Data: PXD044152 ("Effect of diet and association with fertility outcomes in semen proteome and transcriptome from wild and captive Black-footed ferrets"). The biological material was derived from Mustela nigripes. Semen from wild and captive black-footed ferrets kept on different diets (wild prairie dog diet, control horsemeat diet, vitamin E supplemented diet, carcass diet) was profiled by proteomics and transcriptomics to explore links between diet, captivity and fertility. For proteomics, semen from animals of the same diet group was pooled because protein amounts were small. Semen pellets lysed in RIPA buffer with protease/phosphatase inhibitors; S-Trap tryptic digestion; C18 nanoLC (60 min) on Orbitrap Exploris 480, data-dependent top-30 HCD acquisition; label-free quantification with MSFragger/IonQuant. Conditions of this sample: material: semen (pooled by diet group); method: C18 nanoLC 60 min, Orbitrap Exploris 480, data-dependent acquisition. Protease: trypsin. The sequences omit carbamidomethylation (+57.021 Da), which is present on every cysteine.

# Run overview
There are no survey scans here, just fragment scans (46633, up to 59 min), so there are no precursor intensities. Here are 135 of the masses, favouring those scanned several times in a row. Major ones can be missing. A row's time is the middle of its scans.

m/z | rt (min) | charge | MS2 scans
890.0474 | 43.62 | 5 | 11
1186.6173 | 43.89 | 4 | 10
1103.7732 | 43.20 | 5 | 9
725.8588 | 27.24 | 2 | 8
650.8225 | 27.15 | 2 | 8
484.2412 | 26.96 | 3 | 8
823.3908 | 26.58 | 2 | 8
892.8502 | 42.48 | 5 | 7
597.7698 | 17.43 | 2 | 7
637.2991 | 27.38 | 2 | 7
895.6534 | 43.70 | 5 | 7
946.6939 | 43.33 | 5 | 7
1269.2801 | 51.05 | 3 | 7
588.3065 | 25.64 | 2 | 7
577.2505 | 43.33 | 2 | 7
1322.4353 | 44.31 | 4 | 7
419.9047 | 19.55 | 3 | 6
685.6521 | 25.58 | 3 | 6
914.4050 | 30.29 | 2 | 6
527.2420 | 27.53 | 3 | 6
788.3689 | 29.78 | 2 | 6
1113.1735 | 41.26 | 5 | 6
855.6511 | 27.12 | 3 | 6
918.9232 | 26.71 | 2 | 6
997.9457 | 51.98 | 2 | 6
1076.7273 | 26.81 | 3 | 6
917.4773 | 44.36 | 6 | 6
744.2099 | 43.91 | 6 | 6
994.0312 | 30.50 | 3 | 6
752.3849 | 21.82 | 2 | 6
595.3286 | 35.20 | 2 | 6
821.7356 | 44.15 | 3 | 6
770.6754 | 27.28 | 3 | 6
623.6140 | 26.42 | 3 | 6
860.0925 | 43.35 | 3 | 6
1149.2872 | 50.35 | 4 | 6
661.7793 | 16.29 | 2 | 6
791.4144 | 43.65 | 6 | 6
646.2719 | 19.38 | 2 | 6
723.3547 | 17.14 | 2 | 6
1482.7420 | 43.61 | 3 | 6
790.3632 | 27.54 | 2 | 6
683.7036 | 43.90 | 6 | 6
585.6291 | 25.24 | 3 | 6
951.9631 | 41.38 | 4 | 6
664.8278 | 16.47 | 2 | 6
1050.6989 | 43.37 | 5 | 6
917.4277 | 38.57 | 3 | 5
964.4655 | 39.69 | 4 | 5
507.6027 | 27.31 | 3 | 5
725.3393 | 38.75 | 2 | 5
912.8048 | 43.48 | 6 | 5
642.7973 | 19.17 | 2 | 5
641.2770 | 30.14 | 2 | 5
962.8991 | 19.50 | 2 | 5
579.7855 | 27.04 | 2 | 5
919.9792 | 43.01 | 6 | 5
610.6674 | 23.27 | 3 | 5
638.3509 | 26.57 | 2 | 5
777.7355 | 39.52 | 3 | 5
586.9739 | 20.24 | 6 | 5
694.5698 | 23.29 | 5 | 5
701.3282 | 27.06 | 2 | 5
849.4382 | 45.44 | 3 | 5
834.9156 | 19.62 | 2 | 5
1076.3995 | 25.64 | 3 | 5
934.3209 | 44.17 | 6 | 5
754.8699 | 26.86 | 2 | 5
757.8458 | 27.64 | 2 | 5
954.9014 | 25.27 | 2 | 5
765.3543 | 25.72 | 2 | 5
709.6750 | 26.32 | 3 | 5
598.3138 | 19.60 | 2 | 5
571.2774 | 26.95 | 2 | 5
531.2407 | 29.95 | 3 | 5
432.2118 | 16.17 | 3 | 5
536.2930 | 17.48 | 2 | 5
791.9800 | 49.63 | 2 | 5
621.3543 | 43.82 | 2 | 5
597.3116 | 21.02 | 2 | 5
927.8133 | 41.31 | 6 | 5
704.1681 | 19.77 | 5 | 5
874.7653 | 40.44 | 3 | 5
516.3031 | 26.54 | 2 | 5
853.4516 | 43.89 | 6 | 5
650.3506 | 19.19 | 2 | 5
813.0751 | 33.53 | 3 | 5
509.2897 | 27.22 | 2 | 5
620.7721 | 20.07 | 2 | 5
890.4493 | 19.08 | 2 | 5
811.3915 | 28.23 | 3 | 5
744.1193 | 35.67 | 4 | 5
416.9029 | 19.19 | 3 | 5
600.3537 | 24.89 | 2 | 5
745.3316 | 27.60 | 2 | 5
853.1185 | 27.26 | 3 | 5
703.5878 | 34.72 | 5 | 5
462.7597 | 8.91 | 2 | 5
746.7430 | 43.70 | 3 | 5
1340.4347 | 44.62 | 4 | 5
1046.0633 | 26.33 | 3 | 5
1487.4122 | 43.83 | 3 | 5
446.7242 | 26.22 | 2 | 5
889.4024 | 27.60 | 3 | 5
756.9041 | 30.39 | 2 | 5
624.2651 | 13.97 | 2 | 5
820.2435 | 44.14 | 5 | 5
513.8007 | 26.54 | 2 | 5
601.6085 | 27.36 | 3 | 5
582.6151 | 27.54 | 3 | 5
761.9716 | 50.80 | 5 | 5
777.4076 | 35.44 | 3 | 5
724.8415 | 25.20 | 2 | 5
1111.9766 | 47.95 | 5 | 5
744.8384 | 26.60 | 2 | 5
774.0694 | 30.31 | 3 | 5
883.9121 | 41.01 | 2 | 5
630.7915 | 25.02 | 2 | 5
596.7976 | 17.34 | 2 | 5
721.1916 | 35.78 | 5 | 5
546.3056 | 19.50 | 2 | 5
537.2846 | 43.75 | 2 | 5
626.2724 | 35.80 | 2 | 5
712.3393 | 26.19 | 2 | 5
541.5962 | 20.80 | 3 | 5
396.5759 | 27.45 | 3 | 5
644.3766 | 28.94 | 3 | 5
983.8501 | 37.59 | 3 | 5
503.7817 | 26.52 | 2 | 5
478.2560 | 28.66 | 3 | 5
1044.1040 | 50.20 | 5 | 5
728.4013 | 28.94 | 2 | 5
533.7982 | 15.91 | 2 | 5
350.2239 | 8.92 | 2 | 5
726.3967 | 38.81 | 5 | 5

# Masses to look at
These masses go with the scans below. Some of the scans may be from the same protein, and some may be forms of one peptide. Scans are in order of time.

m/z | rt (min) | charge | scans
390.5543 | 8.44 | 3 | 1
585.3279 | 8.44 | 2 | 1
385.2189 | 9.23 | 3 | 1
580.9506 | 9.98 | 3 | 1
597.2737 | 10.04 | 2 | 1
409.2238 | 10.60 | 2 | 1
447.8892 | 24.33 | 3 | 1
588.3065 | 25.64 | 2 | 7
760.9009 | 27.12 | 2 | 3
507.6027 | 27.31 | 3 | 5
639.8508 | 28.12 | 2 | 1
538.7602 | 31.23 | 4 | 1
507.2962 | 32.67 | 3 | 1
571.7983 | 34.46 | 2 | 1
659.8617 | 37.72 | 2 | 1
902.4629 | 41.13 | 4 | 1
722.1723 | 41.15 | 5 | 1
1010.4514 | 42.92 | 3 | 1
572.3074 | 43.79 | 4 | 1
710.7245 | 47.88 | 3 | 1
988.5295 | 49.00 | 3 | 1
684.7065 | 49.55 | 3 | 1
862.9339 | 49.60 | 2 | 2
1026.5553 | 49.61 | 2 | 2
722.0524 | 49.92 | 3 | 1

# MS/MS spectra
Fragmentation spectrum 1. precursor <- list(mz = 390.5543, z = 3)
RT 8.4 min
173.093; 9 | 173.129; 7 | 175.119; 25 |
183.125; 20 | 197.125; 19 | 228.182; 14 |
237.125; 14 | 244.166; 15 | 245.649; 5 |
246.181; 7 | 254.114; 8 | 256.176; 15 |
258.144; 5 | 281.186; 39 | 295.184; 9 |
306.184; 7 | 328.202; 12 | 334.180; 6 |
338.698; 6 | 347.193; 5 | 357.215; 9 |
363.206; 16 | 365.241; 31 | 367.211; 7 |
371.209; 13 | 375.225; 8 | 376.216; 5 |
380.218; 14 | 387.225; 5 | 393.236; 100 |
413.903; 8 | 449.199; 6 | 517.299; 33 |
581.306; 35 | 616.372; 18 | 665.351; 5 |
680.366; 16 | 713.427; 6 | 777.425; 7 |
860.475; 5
Candidates, best first: {"RVHPVSTM(ox)VK": "99%"}
Source protein: L-lactate dehydrogenase (LOC101687503, A0A8U0SV46, Mustela putorius)
Labelled peaks:
- 197.125: b3 2+
- 228.182: a2
- 245.649: b4 2+
- 246.181: y2
- 256.176: b2
- 295.184: b5 2+
- 338.698: b6 2+
- 365.241: a3
- 375.225: b3-H2O
- 376.216: b3-NH3
- 380.218: b7-H2O 2+
- 393.236: b3
- 517.299: y5-CH4SO
- 581.306: y5
- 616.372: y6-CH4SO
- 680.366: y6
- 777.425: b7
- 860.475: b8-CH4SO

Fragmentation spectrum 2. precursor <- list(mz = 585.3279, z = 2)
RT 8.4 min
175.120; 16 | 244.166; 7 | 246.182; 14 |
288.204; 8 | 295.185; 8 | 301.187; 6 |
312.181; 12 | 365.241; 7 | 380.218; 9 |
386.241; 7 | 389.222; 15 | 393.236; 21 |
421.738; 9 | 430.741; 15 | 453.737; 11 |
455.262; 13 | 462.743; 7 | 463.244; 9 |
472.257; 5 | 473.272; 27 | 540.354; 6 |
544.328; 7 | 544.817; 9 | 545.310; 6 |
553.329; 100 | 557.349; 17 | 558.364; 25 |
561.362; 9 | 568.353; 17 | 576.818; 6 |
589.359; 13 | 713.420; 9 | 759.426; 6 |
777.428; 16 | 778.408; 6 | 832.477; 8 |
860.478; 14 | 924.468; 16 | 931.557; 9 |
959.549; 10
The same neutral mass as scan 1, in a different charge state and at about the same time. Recurring here: that scan's b3, b5 2+, b7 and y2.
Candidates, best first: {"RVHPVSTM(ox)VK": "90%"}
Source protein: L-lactate dehydrogenase (LOC101687503, A0A8U0SV46, Mustela putorius)
Labelled peaks:
- 246.182: y2
- 295.185: b5 2+
- 365.241: a3
- 380.218: b7-H2O 2+
- 389.222: b7 2+
- 393.236: b3
- 453.737: b8-H2O 2+
- 462.743: b8 2+
- 553.329: precursor-CH4SO 2+
- 561.362: a5
- 576.818: precursor-NH3 2+
- 589.359: b5
- 713.420: y7-CH4SO
- 759.426: b7-H2O
- 777.428: b7
- 860.478: b8-CH4SO
- 924.468: b8
- 959.549: b9-CH4SO

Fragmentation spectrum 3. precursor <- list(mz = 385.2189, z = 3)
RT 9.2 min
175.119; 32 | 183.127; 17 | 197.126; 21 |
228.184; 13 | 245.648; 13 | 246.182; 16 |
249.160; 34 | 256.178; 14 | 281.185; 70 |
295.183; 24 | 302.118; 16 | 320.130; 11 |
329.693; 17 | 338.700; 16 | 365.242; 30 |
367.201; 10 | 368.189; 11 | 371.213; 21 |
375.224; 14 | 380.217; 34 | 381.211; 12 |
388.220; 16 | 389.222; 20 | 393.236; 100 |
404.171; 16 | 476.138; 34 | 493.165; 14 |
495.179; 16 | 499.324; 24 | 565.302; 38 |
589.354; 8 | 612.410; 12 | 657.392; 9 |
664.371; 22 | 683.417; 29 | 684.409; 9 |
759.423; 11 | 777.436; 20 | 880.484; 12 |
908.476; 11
Relative to scan 1, the neutral mass is about 16.01 Da lighter. The peaks in common include that scan's b2, b3, b4 2+, b5 2+, b6 2+, b7 and y2. Shifted by that mass: scan 1's y5 to 565.302, y6 to 664.371.
Candidates, best first: {"RVHPVSTMVK": "90%"}
Source protein: L-lactate dehydrogenase (LOC101687503, A0A8U0SV46, Mustela putorius)
Labelled peaks:
- 228.184: a2
- 245.648: b4 2+
- 246.182: y2
- 256.178: b2
- 295.183: b5 2+
- 302.118: internal STM-H2O
- 320.130: internal STM
- 329.693: b6-H2O 2+
- 338.700: b6 2+
- 365.242: a3
- 375.224: b3-H2O
- 380.217: b7-H2O 2+
- 381.211: y7 2+
- 389.222: b7 2+
- 393.236: b3
- 565.302: y5
- 589.354: b5
- 664.371: y6
- 759.423: b7-H2O
- 777.436: b7
- 880.484: a8
- 908.476: b8

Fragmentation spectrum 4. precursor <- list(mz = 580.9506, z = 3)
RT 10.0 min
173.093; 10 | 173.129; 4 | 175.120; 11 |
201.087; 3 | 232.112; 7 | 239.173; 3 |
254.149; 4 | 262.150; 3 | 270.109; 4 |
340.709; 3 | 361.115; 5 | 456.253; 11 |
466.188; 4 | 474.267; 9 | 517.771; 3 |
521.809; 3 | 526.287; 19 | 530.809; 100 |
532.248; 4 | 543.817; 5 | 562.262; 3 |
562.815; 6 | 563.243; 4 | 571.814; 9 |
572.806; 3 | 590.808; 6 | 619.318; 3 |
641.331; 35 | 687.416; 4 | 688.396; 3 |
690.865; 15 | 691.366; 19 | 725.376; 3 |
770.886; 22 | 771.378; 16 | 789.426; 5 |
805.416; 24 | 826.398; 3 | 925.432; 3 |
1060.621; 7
Candidates, best first: {"AECVTEPVNREPPSR": "99%"}
Source protein: Glycerol-3-phosphate dehydrogenase (GPD2, M3XMY7, Mustela putorius)
Labelled peaks:
- 173.093: a2
- 175.120: y1
- 201.087: b2
- 262.150: y2
- 361.115: b3
- 456.253: y4
- 517.771: y9-NH3 2+
- 526.287: y9 2+
- 590.808: y10 2+
- 641.331: y11 2+
- 690.865: y12 2+
- 691.366: y12 2+ 13C
- 770.886: y13 2+
- 826.398: y14-H2O 2+

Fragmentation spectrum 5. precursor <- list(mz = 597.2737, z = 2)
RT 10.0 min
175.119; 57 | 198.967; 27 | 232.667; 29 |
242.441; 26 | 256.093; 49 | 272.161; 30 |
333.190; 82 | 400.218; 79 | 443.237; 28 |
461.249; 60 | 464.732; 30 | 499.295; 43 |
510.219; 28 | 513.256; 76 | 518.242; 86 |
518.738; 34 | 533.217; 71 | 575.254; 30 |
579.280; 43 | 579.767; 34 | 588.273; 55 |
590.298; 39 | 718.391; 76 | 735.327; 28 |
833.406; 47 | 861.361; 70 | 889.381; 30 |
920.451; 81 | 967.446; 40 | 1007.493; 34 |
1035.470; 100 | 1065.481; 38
Candidates, best first: {"GTDSDKEQWK": "99%"}
Source protein: L-lactate dehydrogenase (LOC101687503, A0A8U0SV46, Mustela putorius)
Labelled peaks:
- 256.093: b3-H2O
- 333.190: y2
- 461.249: y3
- 518.242: y8 2+
- 588.273: precursor-H2O 2+
- 590.298: y4
- 718.391: y5
- 833.406: y6
- 861.361: b8
- 920.451: y7
- 1035.470: y8

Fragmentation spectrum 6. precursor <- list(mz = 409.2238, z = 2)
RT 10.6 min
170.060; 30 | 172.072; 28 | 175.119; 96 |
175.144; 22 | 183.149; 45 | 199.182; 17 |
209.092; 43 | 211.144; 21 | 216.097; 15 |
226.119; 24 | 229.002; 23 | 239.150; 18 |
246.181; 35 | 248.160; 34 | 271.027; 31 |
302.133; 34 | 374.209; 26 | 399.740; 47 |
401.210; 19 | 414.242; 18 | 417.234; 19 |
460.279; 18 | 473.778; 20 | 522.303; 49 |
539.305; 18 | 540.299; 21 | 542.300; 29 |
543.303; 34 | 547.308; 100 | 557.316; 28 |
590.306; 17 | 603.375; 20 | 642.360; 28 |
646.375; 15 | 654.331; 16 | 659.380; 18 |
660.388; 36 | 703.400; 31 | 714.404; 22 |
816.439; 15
Candidates, best first: {"NGVSDVVK": "99%"}
Source protein: L-lactate dehydrogenase (LOC101687503, A0A8U0SV46, Mustela putorius)
Labelled peaks:
- 172.072: b2
- 246.181: y2
- 460.279: y4
- 547.308: y5
- 646.375: y6
- 703.400: y7

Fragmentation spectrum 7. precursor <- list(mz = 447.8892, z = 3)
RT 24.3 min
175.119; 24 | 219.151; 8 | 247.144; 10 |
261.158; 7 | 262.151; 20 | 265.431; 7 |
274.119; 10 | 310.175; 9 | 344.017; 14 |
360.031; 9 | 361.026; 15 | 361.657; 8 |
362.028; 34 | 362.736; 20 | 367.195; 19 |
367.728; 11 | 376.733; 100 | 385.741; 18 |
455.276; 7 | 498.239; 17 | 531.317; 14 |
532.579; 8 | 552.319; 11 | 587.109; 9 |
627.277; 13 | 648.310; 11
Candidates, best first: {"KFLYYEMGYK": "95%"}
Source protein: Glycerol-3-phosphate dehydrogenase (GPD2, M3XMY7, Mustela putorius)
Labelled peaks:
- 310.175: y2
- 367.195: y3
- 498.239: y4
- 552.319: b4
- 627.277: y5

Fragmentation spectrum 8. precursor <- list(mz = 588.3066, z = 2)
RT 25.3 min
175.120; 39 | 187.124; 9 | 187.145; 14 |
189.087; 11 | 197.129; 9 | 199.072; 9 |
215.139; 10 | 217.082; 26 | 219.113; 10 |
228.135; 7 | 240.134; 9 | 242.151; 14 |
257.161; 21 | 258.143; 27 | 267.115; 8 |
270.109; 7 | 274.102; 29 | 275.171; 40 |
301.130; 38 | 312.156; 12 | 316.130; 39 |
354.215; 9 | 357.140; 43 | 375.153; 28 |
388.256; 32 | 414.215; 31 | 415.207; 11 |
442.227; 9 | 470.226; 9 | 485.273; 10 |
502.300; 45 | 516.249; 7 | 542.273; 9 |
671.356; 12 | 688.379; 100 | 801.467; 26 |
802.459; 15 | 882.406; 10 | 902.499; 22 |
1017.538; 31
Candidates, best first: {"SADTIWNIQK": "99%"}
Source protein: L-lactate dehydrogenase (LOC101687503, A0A8U0SV46, Mustela putorius)
Labelled peaks:
- 187.145: internal TI-CO
- 189.087: internal DT-CO
- 197.129: internal TI-H2O
- 199.072: internal DT-H2O
- 215.139: internal TI
- 217.082: internal DT
- 228.135: internal NI
- 242.151: internal IQ
- 257.161: y2-H2O
- 258.143: y2-NH3
- 274.102: b3
- 275.171: y2
- 301.130: internal WN
- 357.140: b4-H2O
- 375.153: b4
- 388.256: y3
- 414.215: internal IWN
- 470.226: b5-H2O
- 485.273: y4-NH3
- 502.300: y4
- 516.249: internal DTIW
- 542.273: internal WNIQ
- 671.356: y5-NH3
- 688.379: y5
- 801.467: y6
- 1017.538: y8

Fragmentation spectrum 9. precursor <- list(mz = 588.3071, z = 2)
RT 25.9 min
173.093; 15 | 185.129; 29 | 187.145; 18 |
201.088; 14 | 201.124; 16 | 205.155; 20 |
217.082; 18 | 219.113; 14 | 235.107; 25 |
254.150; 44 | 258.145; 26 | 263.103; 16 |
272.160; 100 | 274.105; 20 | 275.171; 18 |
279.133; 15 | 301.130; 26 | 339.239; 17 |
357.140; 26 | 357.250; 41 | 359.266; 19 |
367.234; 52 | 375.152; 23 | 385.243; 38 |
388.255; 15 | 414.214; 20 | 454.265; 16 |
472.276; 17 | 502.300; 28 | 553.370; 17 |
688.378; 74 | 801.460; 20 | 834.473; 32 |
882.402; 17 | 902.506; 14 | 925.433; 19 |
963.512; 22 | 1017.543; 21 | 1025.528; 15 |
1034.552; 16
The same precursor as scan 8. Shared peaks include scan 8's b3, b4, y2, y3, y4, y5, y6 and y8.
Candidates, best first: {"SADTIWNIQK": "99%"}
Source protein: L-lactate dehydrogenase (LOC101687503, A0A8U0SV46, Mustela putorius)
Labelled peaks:
- 258.145: y2-NH3
- 274.105: b3
- 275.171: y2
- 357.140: b4-H2O
- 375.152: b4
- 388.255: y3
- 414.214: internal IWN
- 502.300: y4
- 688.378: y5
- 801.460: y6
- 902.506: y7
- 1017.543: y8

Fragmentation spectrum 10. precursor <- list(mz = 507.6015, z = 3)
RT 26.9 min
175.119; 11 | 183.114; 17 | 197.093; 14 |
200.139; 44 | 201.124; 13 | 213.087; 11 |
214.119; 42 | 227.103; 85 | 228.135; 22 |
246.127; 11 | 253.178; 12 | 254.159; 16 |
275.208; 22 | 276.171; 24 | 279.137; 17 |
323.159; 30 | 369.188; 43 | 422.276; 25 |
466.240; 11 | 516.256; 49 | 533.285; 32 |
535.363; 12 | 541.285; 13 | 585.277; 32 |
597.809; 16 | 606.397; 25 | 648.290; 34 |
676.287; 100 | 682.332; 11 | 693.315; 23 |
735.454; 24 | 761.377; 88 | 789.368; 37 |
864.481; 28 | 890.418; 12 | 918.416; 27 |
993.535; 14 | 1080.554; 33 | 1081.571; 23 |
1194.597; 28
Candidates, best first: {"VNLNSEEEALFKK": "99%"}
Source protein: L-lactate dehydrogenase (LOC101687503, A0A8U0SV46, Mustela putorius)
Labelled peaks:
- 197.093: b2-NH3
- 214.119: b2
- 275.208: y2
- 422.276: y3
- 535.363: y4
- 597.809: y10 2+
- 606.397: y5
- 735.454: y6
- 864.481: y7
- 993.535: y8
- 1080.554: y9
- 1194.597: y10

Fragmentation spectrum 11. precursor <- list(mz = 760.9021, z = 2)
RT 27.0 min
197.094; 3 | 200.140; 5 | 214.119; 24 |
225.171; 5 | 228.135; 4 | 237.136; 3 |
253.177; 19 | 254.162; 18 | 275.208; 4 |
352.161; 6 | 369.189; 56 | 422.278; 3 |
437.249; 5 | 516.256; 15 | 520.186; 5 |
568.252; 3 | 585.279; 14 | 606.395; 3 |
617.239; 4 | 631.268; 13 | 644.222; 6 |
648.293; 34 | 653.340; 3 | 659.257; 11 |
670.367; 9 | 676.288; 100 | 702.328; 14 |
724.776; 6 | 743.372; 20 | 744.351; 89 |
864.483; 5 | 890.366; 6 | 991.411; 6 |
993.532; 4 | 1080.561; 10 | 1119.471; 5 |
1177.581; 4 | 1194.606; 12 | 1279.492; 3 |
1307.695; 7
Same neutral mass as scan 10, at another charge and at about the same time. Shared peaks include that scan's b2, y2, y3, y5, y7, y8, y9 and y10.
Candidates, best first: {"VNLNSEEEALFKK": "90%"}
Source protein: L-lactate dehydrogenase (LOC101687503, A0A8U0SV46, Mustela putorius)
Labelled peaks:
- 197.094: b2-NH3
- 214.119: b2
- 275.208: y2
- 422.278: y3
- 606.395: y5
- 864.483: y7
- 993.532: y8
- 1080.561: y9
- 1177.581: y10-NH3
- 1194.606: y10
- 1307.695: y11

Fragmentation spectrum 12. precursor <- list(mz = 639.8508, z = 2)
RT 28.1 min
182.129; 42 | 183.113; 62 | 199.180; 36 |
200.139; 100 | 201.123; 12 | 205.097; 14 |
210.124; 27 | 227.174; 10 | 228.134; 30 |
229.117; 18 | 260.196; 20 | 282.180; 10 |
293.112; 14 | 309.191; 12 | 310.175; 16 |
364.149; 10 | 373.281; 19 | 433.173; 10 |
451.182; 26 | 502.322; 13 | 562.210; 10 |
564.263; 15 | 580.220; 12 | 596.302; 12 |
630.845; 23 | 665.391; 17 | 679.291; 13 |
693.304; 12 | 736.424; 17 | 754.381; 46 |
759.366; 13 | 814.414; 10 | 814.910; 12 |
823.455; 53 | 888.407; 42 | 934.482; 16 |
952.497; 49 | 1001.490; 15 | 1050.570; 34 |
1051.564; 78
Candidates, best first: {"QVVESAYEIIK": "99%"}
Source protein: L-lactate dehydrogenase (LOC101687503, A0A8U0SV46, Mustela putorius)
Labelled peaks:
- 199.180: internal II-CO
- 200.139: a2
- 201.123: internal VE-CO
- 210.124: b2-H2O
- 227.174: internal II
- 228.134: b2
- 229.117: internal VE
- 260.196: y2
- 293.112: internal YE
- 309.191: b3-H2O
- 310.175: b3-NH3
- 364.149: internal AYE
- 373.281: y3
- 451.182: internal ESAY
- 502.322: y4
- 596.302: b6-H2O
- 630.845: precursor-H2O 2+
- 665.391: y5
- 736.424: y6
- 759.366: b7-H2O
- 823.455: y7
- 888.407: b8-H2O
- 934.482: y8-H2O
- 952.497: y8
- 1001.490: b9-H2O
- 1051.564: y9

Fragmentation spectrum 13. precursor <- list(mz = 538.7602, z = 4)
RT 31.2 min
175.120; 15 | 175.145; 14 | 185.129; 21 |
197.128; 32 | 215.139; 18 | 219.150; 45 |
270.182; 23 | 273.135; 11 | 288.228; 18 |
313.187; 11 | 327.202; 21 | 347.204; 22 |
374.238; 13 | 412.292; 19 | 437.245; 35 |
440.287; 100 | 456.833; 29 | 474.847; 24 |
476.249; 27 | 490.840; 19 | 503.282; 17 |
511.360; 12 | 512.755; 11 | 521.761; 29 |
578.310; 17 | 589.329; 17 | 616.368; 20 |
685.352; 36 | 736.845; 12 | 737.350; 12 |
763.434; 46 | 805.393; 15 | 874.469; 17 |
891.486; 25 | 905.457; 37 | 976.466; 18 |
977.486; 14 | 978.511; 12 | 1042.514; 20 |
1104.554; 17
Candidates, best first: {"ELNWDDFKKEEELETAR": "90%"}
Source protein: Glycerol-3-phosphate dehydrogenase (GPD2, M3XMY7, Mustela putorius)
Labelled peaks:
- 175.120: y1
- 215.139: a2
- 347.204: y3
- 476.249: y4
- 589.329: y5
- 805.393: y13 2+
- 976.466: y8
- 1104.554: y9
Likely interfering peptide: ALQFLEQVK (2+, m/z 538.31): b2 185.129, b3 313.187, y4 503.282, y5 616.368, y6 763.434

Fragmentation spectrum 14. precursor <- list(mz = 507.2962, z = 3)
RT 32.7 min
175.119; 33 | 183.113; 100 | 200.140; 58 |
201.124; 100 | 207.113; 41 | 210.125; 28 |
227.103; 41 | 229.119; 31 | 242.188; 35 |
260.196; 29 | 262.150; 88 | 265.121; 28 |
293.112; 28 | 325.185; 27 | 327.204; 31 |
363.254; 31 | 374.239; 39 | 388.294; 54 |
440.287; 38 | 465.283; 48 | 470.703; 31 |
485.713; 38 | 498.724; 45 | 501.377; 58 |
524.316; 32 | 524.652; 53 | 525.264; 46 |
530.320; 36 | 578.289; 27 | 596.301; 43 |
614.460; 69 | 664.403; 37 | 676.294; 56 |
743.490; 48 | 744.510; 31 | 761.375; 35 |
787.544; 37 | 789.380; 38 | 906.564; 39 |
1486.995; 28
Against scan 12, the neutral mass is about 241.18 Da heavier. Shared peaks include that scan's y2. Shifted by that mass: scan 12's y3 to 614.460 (y5 here), y4 to 743.490 (y6 here), y5 to 906.564 (y7 here).
Candidates, best first: {"QVVESAYEIIKLK": "99%"}
Source protein: L-lactate dehydrogenase (LOC101687503, A0A8U0SV46, Mustela putorius)
Labelled peaks:
- 200.140: a2
- 210.125: b2-H2O
- 242.188: y2-H2O
- 260.196: y2
- 327.204: b3
- 363.254: y6-H2O 2+
- 388.294: y3
- 501.377: y4
- 524.316: y9-NH3 2+
- 525.264: b5-H2O
- 596.301: b6-H2O
- 614.460: y5
- 743.490: y6
- 906.564: y7

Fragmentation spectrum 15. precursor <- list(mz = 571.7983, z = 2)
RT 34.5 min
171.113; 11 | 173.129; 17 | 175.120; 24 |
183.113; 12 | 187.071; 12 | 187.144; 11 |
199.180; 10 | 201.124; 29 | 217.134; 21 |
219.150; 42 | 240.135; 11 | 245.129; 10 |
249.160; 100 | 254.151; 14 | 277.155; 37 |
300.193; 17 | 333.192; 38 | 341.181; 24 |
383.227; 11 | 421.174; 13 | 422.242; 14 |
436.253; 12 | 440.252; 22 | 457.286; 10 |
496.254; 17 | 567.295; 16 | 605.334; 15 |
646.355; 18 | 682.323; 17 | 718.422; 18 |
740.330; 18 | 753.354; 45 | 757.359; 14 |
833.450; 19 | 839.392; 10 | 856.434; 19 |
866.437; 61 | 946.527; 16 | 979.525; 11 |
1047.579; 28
Candidates, best first: {"YLIADAYWK": "99%"}
Source protein: Lysosomal Pro-X carboxypeptidase (PRCP, M3Y9K6, Mustela putorius)
Labelled peaks:
- 249.160: a2
- 277.155: b2
- 333.192: y2
- 421.174: internal ADAY
- 496.254: y3
- 567.295: y4
- 682.323: y5
- 753.354: y6
- 866.437: y7
- 979.525: y8
Likely interfering peptide: FVSSPFTLDLSNTKR (3+, m/z 571.30): y1 175.120, y5 605.334, y6 718.422, y7 833.450, y8 946.527, y9 1047.579

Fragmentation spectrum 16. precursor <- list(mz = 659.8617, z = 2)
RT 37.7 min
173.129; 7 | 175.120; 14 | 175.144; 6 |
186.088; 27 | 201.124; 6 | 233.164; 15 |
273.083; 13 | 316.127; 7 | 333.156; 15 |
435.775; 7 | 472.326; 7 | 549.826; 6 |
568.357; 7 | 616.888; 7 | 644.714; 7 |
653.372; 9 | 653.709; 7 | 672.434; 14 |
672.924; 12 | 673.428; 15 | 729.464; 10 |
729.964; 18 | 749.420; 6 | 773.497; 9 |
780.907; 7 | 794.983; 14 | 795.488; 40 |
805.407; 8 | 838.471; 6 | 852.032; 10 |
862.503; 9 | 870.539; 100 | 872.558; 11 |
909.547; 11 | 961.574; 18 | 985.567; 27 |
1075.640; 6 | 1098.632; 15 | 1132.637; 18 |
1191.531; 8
Candidates, best first: {"NAFDPTTVILAR selected as M+1": "99%"}
Source protein: Lysosomal Pro-X carboxypeptidase (PRCP, M3Y9K6, Mustela putorius)
Labelled peaks:
- 173.129: internal TV-CO
- 175.120: y1
- 186.088: b2
- 201.124: internal TV
- 316.127: b3-NH3
- 333.156: b3
- 435.775: y8 2+
- 472.326: y4
- 672.434: y6
- 773.497: y7
- 870.539: y8
- 985.567: y9
- 1132.637: y10

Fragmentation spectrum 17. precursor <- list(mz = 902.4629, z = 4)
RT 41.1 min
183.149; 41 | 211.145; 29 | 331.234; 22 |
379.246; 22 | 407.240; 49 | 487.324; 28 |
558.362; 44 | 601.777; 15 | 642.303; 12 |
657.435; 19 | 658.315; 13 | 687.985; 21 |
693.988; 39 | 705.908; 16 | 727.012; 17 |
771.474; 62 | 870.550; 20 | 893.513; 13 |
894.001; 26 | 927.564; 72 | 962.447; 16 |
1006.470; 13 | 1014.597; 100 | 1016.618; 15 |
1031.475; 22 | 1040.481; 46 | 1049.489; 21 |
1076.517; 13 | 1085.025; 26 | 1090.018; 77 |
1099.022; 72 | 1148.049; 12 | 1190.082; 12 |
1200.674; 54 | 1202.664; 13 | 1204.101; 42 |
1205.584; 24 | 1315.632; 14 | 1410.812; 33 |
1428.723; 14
Candidates, best first: {"LGVHPASCHGWIIGEHGDSSVPLWSGVNVAGVALK": "90%"}
Source protein: L-lactate dehydrogenase (LOC101687503, A0A8U0SV46, Mustela putorius)
Labelled peaks:
- 183.149: internal PL-CO
- 211.145: internal PL
- 331.234: y3
- 379.246: a4
- 407.240: b4
- 487.324: y5
- 558.362: y6
- 601.777: b11 2+
- 657.435: y7
- 658.315: b12 2+
- 705.908: y14 2+
- 771.474: y8
- 870.550: y9
- 927.564: y10
- 962.447: b18 2+
- 1014.597: y11
- 1040.481: b20-H2O 2+
- 1049.489: b20 2+
- 1090.018: b21-H2O 2+
- 1099.022: b21 2+
- 1200.674: y12
- 1204.101: b23 2+
- 1315.632: b12
- 1410.812: y14
- 1428.723: b13

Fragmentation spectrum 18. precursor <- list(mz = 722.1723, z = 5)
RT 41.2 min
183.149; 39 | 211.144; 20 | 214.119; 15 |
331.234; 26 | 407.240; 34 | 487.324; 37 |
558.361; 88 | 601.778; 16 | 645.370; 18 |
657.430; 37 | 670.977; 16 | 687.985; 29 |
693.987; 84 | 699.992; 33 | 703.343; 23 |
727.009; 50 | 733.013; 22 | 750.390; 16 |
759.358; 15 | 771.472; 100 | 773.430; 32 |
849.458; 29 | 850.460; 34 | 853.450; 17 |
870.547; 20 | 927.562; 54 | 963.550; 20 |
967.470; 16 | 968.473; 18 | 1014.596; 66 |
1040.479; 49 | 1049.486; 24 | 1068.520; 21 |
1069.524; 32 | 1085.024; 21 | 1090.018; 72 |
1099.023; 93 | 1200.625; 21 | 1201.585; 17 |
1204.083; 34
The same neutral mass as scan 17, at another charge and at about the same time. The peaks in common include that scan's y3, y5, y6, y7, y8, y9, y10 and y11.
Candidates, best first: {"LGVHPASCHGWIIGEHGDSSVPLWSGVNVAGVALK": "90%"}
Source protein: L-lactate dehydrogenase (LOC101687503, A0A8U0SV46, Mustela putorius)
Labelled peaks:
- 183.149: internal PL-CO
- 211.144: internal PL
- 214.119: internal VN
- 331.234: y3
- 407.240: b4
- 487.324: y5
- 558.361: y6
- 601.778: b11 2+
- 657.430: y7
- 670.977: b19 3+
- 699.992: b20 3+
- 733.013: b21 3+
- 771.472: y8
- 870.547: y9
- 927.562: y10
- 1014.596: y11
- 1040.479: b20-H2O 2+
- 1049.486: b20 2+
- 1090.018: b21-H2O 2+
- 1099.023: b21 2+
- 1204.083: b23 2+
Likely interfering peptide: NLHNITGVLMTDSDFVSAVK (3+, m/z 721.04): b7 750.390, b8 849.458, y9 967.470, y10 1068.520

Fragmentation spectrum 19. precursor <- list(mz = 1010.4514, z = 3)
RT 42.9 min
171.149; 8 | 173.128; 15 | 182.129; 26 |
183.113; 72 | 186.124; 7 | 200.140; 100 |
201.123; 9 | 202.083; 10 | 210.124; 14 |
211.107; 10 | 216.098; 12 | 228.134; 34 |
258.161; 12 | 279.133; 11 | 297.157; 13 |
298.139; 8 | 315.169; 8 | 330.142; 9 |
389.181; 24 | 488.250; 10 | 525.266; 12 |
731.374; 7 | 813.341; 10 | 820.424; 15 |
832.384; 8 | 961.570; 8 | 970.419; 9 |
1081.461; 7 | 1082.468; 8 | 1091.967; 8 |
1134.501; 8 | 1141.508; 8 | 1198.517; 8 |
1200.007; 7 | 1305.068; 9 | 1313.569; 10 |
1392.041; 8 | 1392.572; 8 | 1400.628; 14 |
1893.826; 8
Candidates, best first: none found

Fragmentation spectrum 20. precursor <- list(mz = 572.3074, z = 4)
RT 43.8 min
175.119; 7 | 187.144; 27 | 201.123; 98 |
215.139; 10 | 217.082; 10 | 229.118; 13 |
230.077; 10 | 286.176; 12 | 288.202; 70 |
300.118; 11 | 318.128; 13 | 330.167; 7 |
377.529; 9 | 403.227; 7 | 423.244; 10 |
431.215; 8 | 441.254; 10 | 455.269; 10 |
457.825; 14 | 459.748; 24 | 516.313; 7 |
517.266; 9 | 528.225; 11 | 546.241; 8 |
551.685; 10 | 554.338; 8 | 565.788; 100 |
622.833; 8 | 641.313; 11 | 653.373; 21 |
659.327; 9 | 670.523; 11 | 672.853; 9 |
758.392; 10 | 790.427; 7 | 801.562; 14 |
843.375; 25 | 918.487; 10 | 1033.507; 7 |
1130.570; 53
Candidates, best first: {"DITDTLVAITIPDGAHHLDLR": "99%"}
Source protein: Lysosomal Pro-X carboxypeptidase (PRCP, M3Y9K6, Mustela putorius)
Labelled peaks:
- 175.119: y1
- 187.144: internal IT-CO
- 201.123: a2
- 215.139: internal IT
- 217.082: internal TD
- 229.118: b2
- 286.176: internal AIT
- 288.202: y2
- 300.118: internal TDT-H2O
- 318.128: internal TDT
- 330.167: b3
- 377.529: y10 3+
- 403.227: y3
- 431.215: internal ITDT
- 459.748: y8 2+
- 516.313: y4
- 517.266: y9 2+
- 528.225: b5-H2O
- 546.241: b5
- 565.788: y10 2+
- 641.313: b6-H2O
- 653.373: y5
- 659.327: b6
- 672.853: y12 2+
- 758.392: b7
- 790.427: y6
- 918.487: y8
- 1033.507: y9
- 1130.570: y10

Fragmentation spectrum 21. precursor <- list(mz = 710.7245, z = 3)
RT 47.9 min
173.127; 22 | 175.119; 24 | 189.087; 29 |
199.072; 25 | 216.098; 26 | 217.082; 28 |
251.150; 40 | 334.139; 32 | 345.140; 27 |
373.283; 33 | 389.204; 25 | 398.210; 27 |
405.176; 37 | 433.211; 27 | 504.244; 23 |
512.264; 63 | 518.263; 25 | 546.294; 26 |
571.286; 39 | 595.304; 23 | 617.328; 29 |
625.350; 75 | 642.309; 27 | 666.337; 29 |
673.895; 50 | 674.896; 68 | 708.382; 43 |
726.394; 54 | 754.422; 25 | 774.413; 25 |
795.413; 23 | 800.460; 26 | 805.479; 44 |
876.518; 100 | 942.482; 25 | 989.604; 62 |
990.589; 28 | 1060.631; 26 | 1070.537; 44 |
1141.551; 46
Candidates, best first: {"HLNFLTSEQALADFAVLIK": "99%"}
Source protein: Lysosomal Pro-X carboxypeptidase (PRCP, M3Y9K6, Mustela putorius)
Labelled peaks:
- 189.087: internal TS
- 199.072: internal SE-H2O
- 217.082: internal SE
- 251.150: b2
- 334.139: internal ADF
- 345.140: internal SEQ
- 373.283: y3
- 398.210: b7-H2O 2+
- 405.176: internal ADFA
- 433.211: internal DFAV
- 512.264: b4
- 571.286: b10 2+
- 625.350: b5
- 708.382: b6-H2O
- 726.394: b6
- 795.413: b7-H2O
- 805.479: y7
- 876.518: y8
- 942.482: b8
- 989.604: y9
- 1060.631: y10
- 1070.537: b9
- 1141.551: b10

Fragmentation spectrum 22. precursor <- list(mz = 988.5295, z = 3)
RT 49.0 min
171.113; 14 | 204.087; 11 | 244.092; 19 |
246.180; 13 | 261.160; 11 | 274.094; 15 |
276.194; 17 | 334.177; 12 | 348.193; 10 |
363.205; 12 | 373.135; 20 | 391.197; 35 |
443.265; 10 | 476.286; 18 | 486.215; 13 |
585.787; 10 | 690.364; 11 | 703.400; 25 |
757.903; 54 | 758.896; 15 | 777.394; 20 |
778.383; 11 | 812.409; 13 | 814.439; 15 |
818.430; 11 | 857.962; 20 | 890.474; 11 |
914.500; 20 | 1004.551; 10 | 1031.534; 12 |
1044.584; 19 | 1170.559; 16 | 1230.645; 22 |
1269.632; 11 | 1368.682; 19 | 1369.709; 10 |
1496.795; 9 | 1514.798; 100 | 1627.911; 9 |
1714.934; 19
Candidates, best first: {"GLYGINEEIFLSIPCILGRN(deam)GVSDVVK": "90%"}
Source protein: L-lactate dehydrogenase (LOC101687503, A0A8U0SV46, Mustela putorius)
Labelled peaks:
- 171.113: b2
- 244.092: internal NE
- 246.180: y2
- 261.160: internal IF
- 334.177: b3
- 348.193: internal FLS
- 363.205: a4
- 373.135: internal NEE
- 391.197: b4
- 703.400: y7
- 757.903: y14 2+
- 814.439: y15 2+
- 818.430: y8
- 857.962: y16 2+
- 914.500: y17 2+
- 1031.534: y10
- 1044.584: y19 2+
- 1230.645: y22 2+
- 1496.795: y14-H2O
- 1514.798: y14
- 1627.911: y15
- 1714.934: y16

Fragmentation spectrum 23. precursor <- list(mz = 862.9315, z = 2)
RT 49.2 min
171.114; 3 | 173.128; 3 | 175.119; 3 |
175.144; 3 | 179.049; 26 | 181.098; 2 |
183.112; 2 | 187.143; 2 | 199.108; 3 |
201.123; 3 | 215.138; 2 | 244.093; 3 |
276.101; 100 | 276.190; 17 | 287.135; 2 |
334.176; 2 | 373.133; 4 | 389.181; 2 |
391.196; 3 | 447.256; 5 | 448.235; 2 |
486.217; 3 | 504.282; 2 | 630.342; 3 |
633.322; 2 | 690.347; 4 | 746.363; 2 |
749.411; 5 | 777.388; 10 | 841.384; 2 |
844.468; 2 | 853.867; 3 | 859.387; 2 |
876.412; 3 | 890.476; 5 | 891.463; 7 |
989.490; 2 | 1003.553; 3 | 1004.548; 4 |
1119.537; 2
Against scan 22, the neutral mass is about 1238.72 Da lighter. The peaks in common include that scan's b2, b3 and b4.
Candidates, best first: {"GLYGINEEIFLSIPC": "98%"}
Source protein: L-lactate dehydrogenase (LOC101687503, A0A8U0SV46, Mustela putorius)
Labelled peaks:
- 171.114: b2
- 173.128: internal LS-CO
- 179.049: y1
- 183.112: internal LS-H2O
- 201.123: internal LS
- 244.093: internal NE
- 276.101: y2
- 334.176: b3
- 373.133: internal NEE
- 389.181: y3
- 391.196: b4
- 486.217: internal INEE
- 504.282: b5
- 859.387: b8-NH3
- 876.412: b8
- 989.490: b9
- 1119.537: b10-NH3

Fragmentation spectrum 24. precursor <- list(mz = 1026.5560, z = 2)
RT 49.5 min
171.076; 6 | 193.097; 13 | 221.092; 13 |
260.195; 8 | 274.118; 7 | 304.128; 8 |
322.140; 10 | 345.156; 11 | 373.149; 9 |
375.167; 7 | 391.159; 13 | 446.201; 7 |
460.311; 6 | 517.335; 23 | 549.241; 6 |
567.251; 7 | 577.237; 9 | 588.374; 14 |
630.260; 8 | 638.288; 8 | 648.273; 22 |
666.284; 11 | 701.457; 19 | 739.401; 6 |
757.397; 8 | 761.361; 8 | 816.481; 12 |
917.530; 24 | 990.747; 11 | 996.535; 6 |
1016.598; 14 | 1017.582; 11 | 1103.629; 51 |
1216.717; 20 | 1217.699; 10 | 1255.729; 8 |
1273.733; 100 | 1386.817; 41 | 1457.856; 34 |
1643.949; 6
Candidates, best first: {"GYTSWAIGLSVTDLAGSILK": "99%"}
Source protein: L-lactate dehydrogenase (LOC101687503, A0A8U0SV46, Mustela putorius)
Labelled peaks:
- 193.097: a2
- 221.092: b2
- 260.195: y2
- 274.118: internal SW
- 304.128: b3-H2O
- 322.140: b3
- 345.156: internal SWA
- 375.167: internal TSW
- 391.159: b4-H2O
- 446.201: internal TSWA
- 460.311: y4
- 517.335: y5
- 577.237: b5-H2O
- 588.374: y6
- 638.288: a6
- 648.273: b6-H2O
- 666.284: b6
- 701.457: y7
- 761.361: b7-H2O
- 816.481: y8
- 917.530: y9
- 1016.598: y10
- 1103.629: y11
- 1216.717: y12
- 1255.729: y13-H2O
- 1273.733: y13
- 1386.817: y14
- 1457.856: y15
- 1643.949: y16

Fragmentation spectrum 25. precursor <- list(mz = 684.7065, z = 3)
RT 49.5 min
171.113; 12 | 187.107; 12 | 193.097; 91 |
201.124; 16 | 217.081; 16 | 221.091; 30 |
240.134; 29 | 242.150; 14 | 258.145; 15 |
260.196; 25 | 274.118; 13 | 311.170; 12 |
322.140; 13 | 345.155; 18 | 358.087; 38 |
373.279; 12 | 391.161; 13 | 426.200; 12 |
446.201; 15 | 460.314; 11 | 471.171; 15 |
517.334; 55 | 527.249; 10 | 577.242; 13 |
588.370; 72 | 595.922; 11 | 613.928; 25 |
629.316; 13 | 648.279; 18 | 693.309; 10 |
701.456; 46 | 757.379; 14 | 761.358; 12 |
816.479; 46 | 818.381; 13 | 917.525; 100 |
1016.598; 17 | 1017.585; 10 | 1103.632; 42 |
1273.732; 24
The same neutral mass as scan 24, in a different charge state and at about the same time. The peaks in common include that scan's y5, y6, y7, y8, y9, y10, y11 and y13.
Candidates, best first: {"GYTSWAIGLSVTDLAGSILK": "99%"}
Source protein: L-lactate dehydrogenase (LOC101687503, A0A8U0SV46, Mustela putorius)
Labelled peaks:
- 171.113: internal IG
- 187.107: internal SV
- 193.097: a2
- 201.124: internal LS
- 217.081: internal TD
- 221.091: b2
- 240.134: internal GLS-H2O
- 242.150: internal AIG
- 258.145: internal GLS
- 260.196: y2
- 274.118: internal SW
- 322.140: b3
- 345.155: internal SWA
- 373.279: y3
- 391.161: b4-H2O
- 446.201: internal TSWA
- 460.314: y4
- 517.334: y5
- 577.242: b5-H2O
- 588.370: y6
- 648.279: b6-H2O
- 701.456: y7
- 761.358: b7-H2O
- 816.479: y8
- 818.381: b8-H2O
- 917.525: y9
- 1016.598: y10
- 1103.632: y11
- 1273.732: y13

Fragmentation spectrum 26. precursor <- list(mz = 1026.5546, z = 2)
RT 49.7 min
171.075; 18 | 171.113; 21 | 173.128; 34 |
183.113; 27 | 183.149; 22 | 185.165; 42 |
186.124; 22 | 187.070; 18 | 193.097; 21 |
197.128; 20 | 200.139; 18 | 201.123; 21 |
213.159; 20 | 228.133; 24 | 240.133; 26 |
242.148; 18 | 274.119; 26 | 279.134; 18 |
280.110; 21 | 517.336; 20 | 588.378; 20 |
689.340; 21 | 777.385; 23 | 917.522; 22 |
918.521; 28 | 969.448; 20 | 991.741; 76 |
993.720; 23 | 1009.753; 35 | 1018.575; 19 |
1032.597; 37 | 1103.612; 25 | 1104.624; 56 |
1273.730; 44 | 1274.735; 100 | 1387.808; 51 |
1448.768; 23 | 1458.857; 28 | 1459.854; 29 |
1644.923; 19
Same precursor as scan 24 and at about the same time. The peaks in common include scan 24's y5, y6, y9, y11 and y13.
Candidates, best first: {"GYTSWAIGLSVTDLAGSILK": "90%"}
Source protein: L-lactate dehydrogenase (LOC101687503, A0A8U0SV46, Mustela putorius)
Labelled peaks:
- 193.097: a2
- 517.336: y5
- 588.378: y6
- 917.522: y9
- 1103.612: y11
- 1273.730: y13

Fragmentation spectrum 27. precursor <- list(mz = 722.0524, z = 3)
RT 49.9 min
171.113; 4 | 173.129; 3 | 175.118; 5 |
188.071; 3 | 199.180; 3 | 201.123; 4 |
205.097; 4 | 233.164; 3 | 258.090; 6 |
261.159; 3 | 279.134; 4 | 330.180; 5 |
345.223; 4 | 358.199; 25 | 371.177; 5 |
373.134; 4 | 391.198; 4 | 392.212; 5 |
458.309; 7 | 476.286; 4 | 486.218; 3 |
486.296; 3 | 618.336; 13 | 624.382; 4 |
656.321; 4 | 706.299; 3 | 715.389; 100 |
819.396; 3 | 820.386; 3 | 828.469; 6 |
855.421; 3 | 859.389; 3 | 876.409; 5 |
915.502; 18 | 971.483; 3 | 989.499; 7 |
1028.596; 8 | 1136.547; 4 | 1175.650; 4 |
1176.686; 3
Relative to scan 23, the neutral mass is about 439.29 Da heavier. The peaks in common include scan 23's b2, b4, b8 and b9. Moved by the same mass: that scan's y2 to 715.389 (y6 here), y3 to 828.469 (y7 here).
Candidates, best first: {"GLYGINEEIFLSIPCILGR": "99%"}
Source protein: L-lactate dehydrogenase (LOC101687503, A0A8U0SV46, Mustela putorius)
Labelled peaks:
- 171.113: b2
- 173.129: internal LS-CO
- 175.118: y1
- 201.123: internal LS
- 233.164: internal IF-CO
- 258.090: internal PC
- 261.159: internal IF
- 345.223: y3
- 358.199: y6 2+
- 373.134: internal NEE
- 391.198: b4
- 458.309: y4
- 486.218: internal INEE
- 618.336: b6
- 715.389: y6
- 828.469: y7
- 859.389: b8-NH3
- 876.409: b8
- 915.502: y8
- 971.483: b9-H2O
- 989.499: b9
- 1028.596: y9
- 1136.547: b10
- 1175.650: y10

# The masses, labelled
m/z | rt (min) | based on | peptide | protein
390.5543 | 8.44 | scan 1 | RVHPVSTM(ox)VK | L-lactate dehydrogenase (A0A8U0SV46)
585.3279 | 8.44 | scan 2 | RVHPVSTM(ox)VK | L-lactate dehydrogenase (A0A8U0SV46)
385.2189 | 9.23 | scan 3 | RVHPVSTMVK | L-lactate dehydrogenase (A0A8U0SV46)
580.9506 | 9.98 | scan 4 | AECVTEPVNREPPSR | GPD2
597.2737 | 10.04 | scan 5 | GTDSDKEQWK | L-lactate dehydrogenase (A0A8U0SV46)
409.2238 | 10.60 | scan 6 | NGVSDVVK | L-lactate dehydrogenase (A0A8U0SV46)
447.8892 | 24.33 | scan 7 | KFLYYEMGYK | GPD2
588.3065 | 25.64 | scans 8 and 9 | SADTIWNIQK | L-lactate dehydrogenase (A0A8U0SV46)
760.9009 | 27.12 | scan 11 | VNLNSEEEALFKK | L-lactate dehydrogenase (A0A8U0SV46)
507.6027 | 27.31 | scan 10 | VNLNSEEEALFKK | L-lactate dehydrogenase (A0A8U0SV46)
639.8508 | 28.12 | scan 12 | QVVESAYEIIK | L-lactate dehydrogenase (A0A8U0SV46)
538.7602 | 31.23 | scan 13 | ELNWDDFKKEEELETAR | GPD2
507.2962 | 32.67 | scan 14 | QVVESAYEIIKLK | L-lactate dehydrogenase (A0A8U0SV46)
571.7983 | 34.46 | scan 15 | YLIADAYWK | PRCP
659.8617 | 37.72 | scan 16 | NAFDPTTVILAR selected as M+1 | PRCP
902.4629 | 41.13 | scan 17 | LGVHPASCHGWIIGEHGDSSVPLWSGVNVAGVALK | L-lactate dehydrogenase (A0A8U0SV46)
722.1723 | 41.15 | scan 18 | LGVHPASCHGWIIGEHGDSSVPLWSGVNVAGVALK | L-lactate dehydrogenase (A0A8U0SV46)
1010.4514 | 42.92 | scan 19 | unknown | -
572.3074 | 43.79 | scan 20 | DITDTLVAITIPDGAHHLDLR | PRCP
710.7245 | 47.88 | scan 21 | HLNFLTSEQALADFAVLIK | PRCP
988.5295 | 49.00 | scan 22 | GLYGINEEIFLSIPCILGRN(deam)GVSDVVK | L-lactate dehydrogenase (A0A8U0SV46)
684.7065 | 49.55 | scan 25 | GYTSWAIGLSVTDLAGSILK | L-lactate dehydrogenase (A0A8U0SV46)
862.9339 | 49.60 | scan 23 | GLYGINEEIFLSIPC | L-lactate dehydrogenase (A0A8U0SV46)
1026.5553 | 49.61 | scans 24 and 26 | GYTSWAIGLSVTDLAGSILK | L-lactate dehydrogenase (A0A8U0SV46)
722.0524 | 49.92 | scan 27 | GLYGINEEIFLSIPCILGR | L-lactate dehydrogenase (A0A8U0SV46)

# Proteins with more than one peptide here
- Scans 1, 2, 3, 5, 6, 8, 9, 10, 11, 12, 14, 17, 18, 22, 23, 24, 25, 26 and 27: 12 peptides of L-lactate dehydrogenase (LOC101687503, A0A8U0SV46, Mustela putorius). These scans cover residues 178-212, 219-228, 233-265 and 269-328 of its 332 residues.
- Scans 4, 7 and 13: 3 peptides of Glycerol-3-phosphate dehydrogenase (GPD2, M3XMY7, Mustela putorius). These scans cover residues 43-57 and 580-606 of its 727 residues.
- Scans 15, 16, 20 and 21: 4 peptides of Lysosomal Pro-X carboxypeptidase (PRCP, M3Y9K6, Mustela putorius). These scans cover residues 72-80, 141-159, 441-461 and 464-475 of its 497 residues.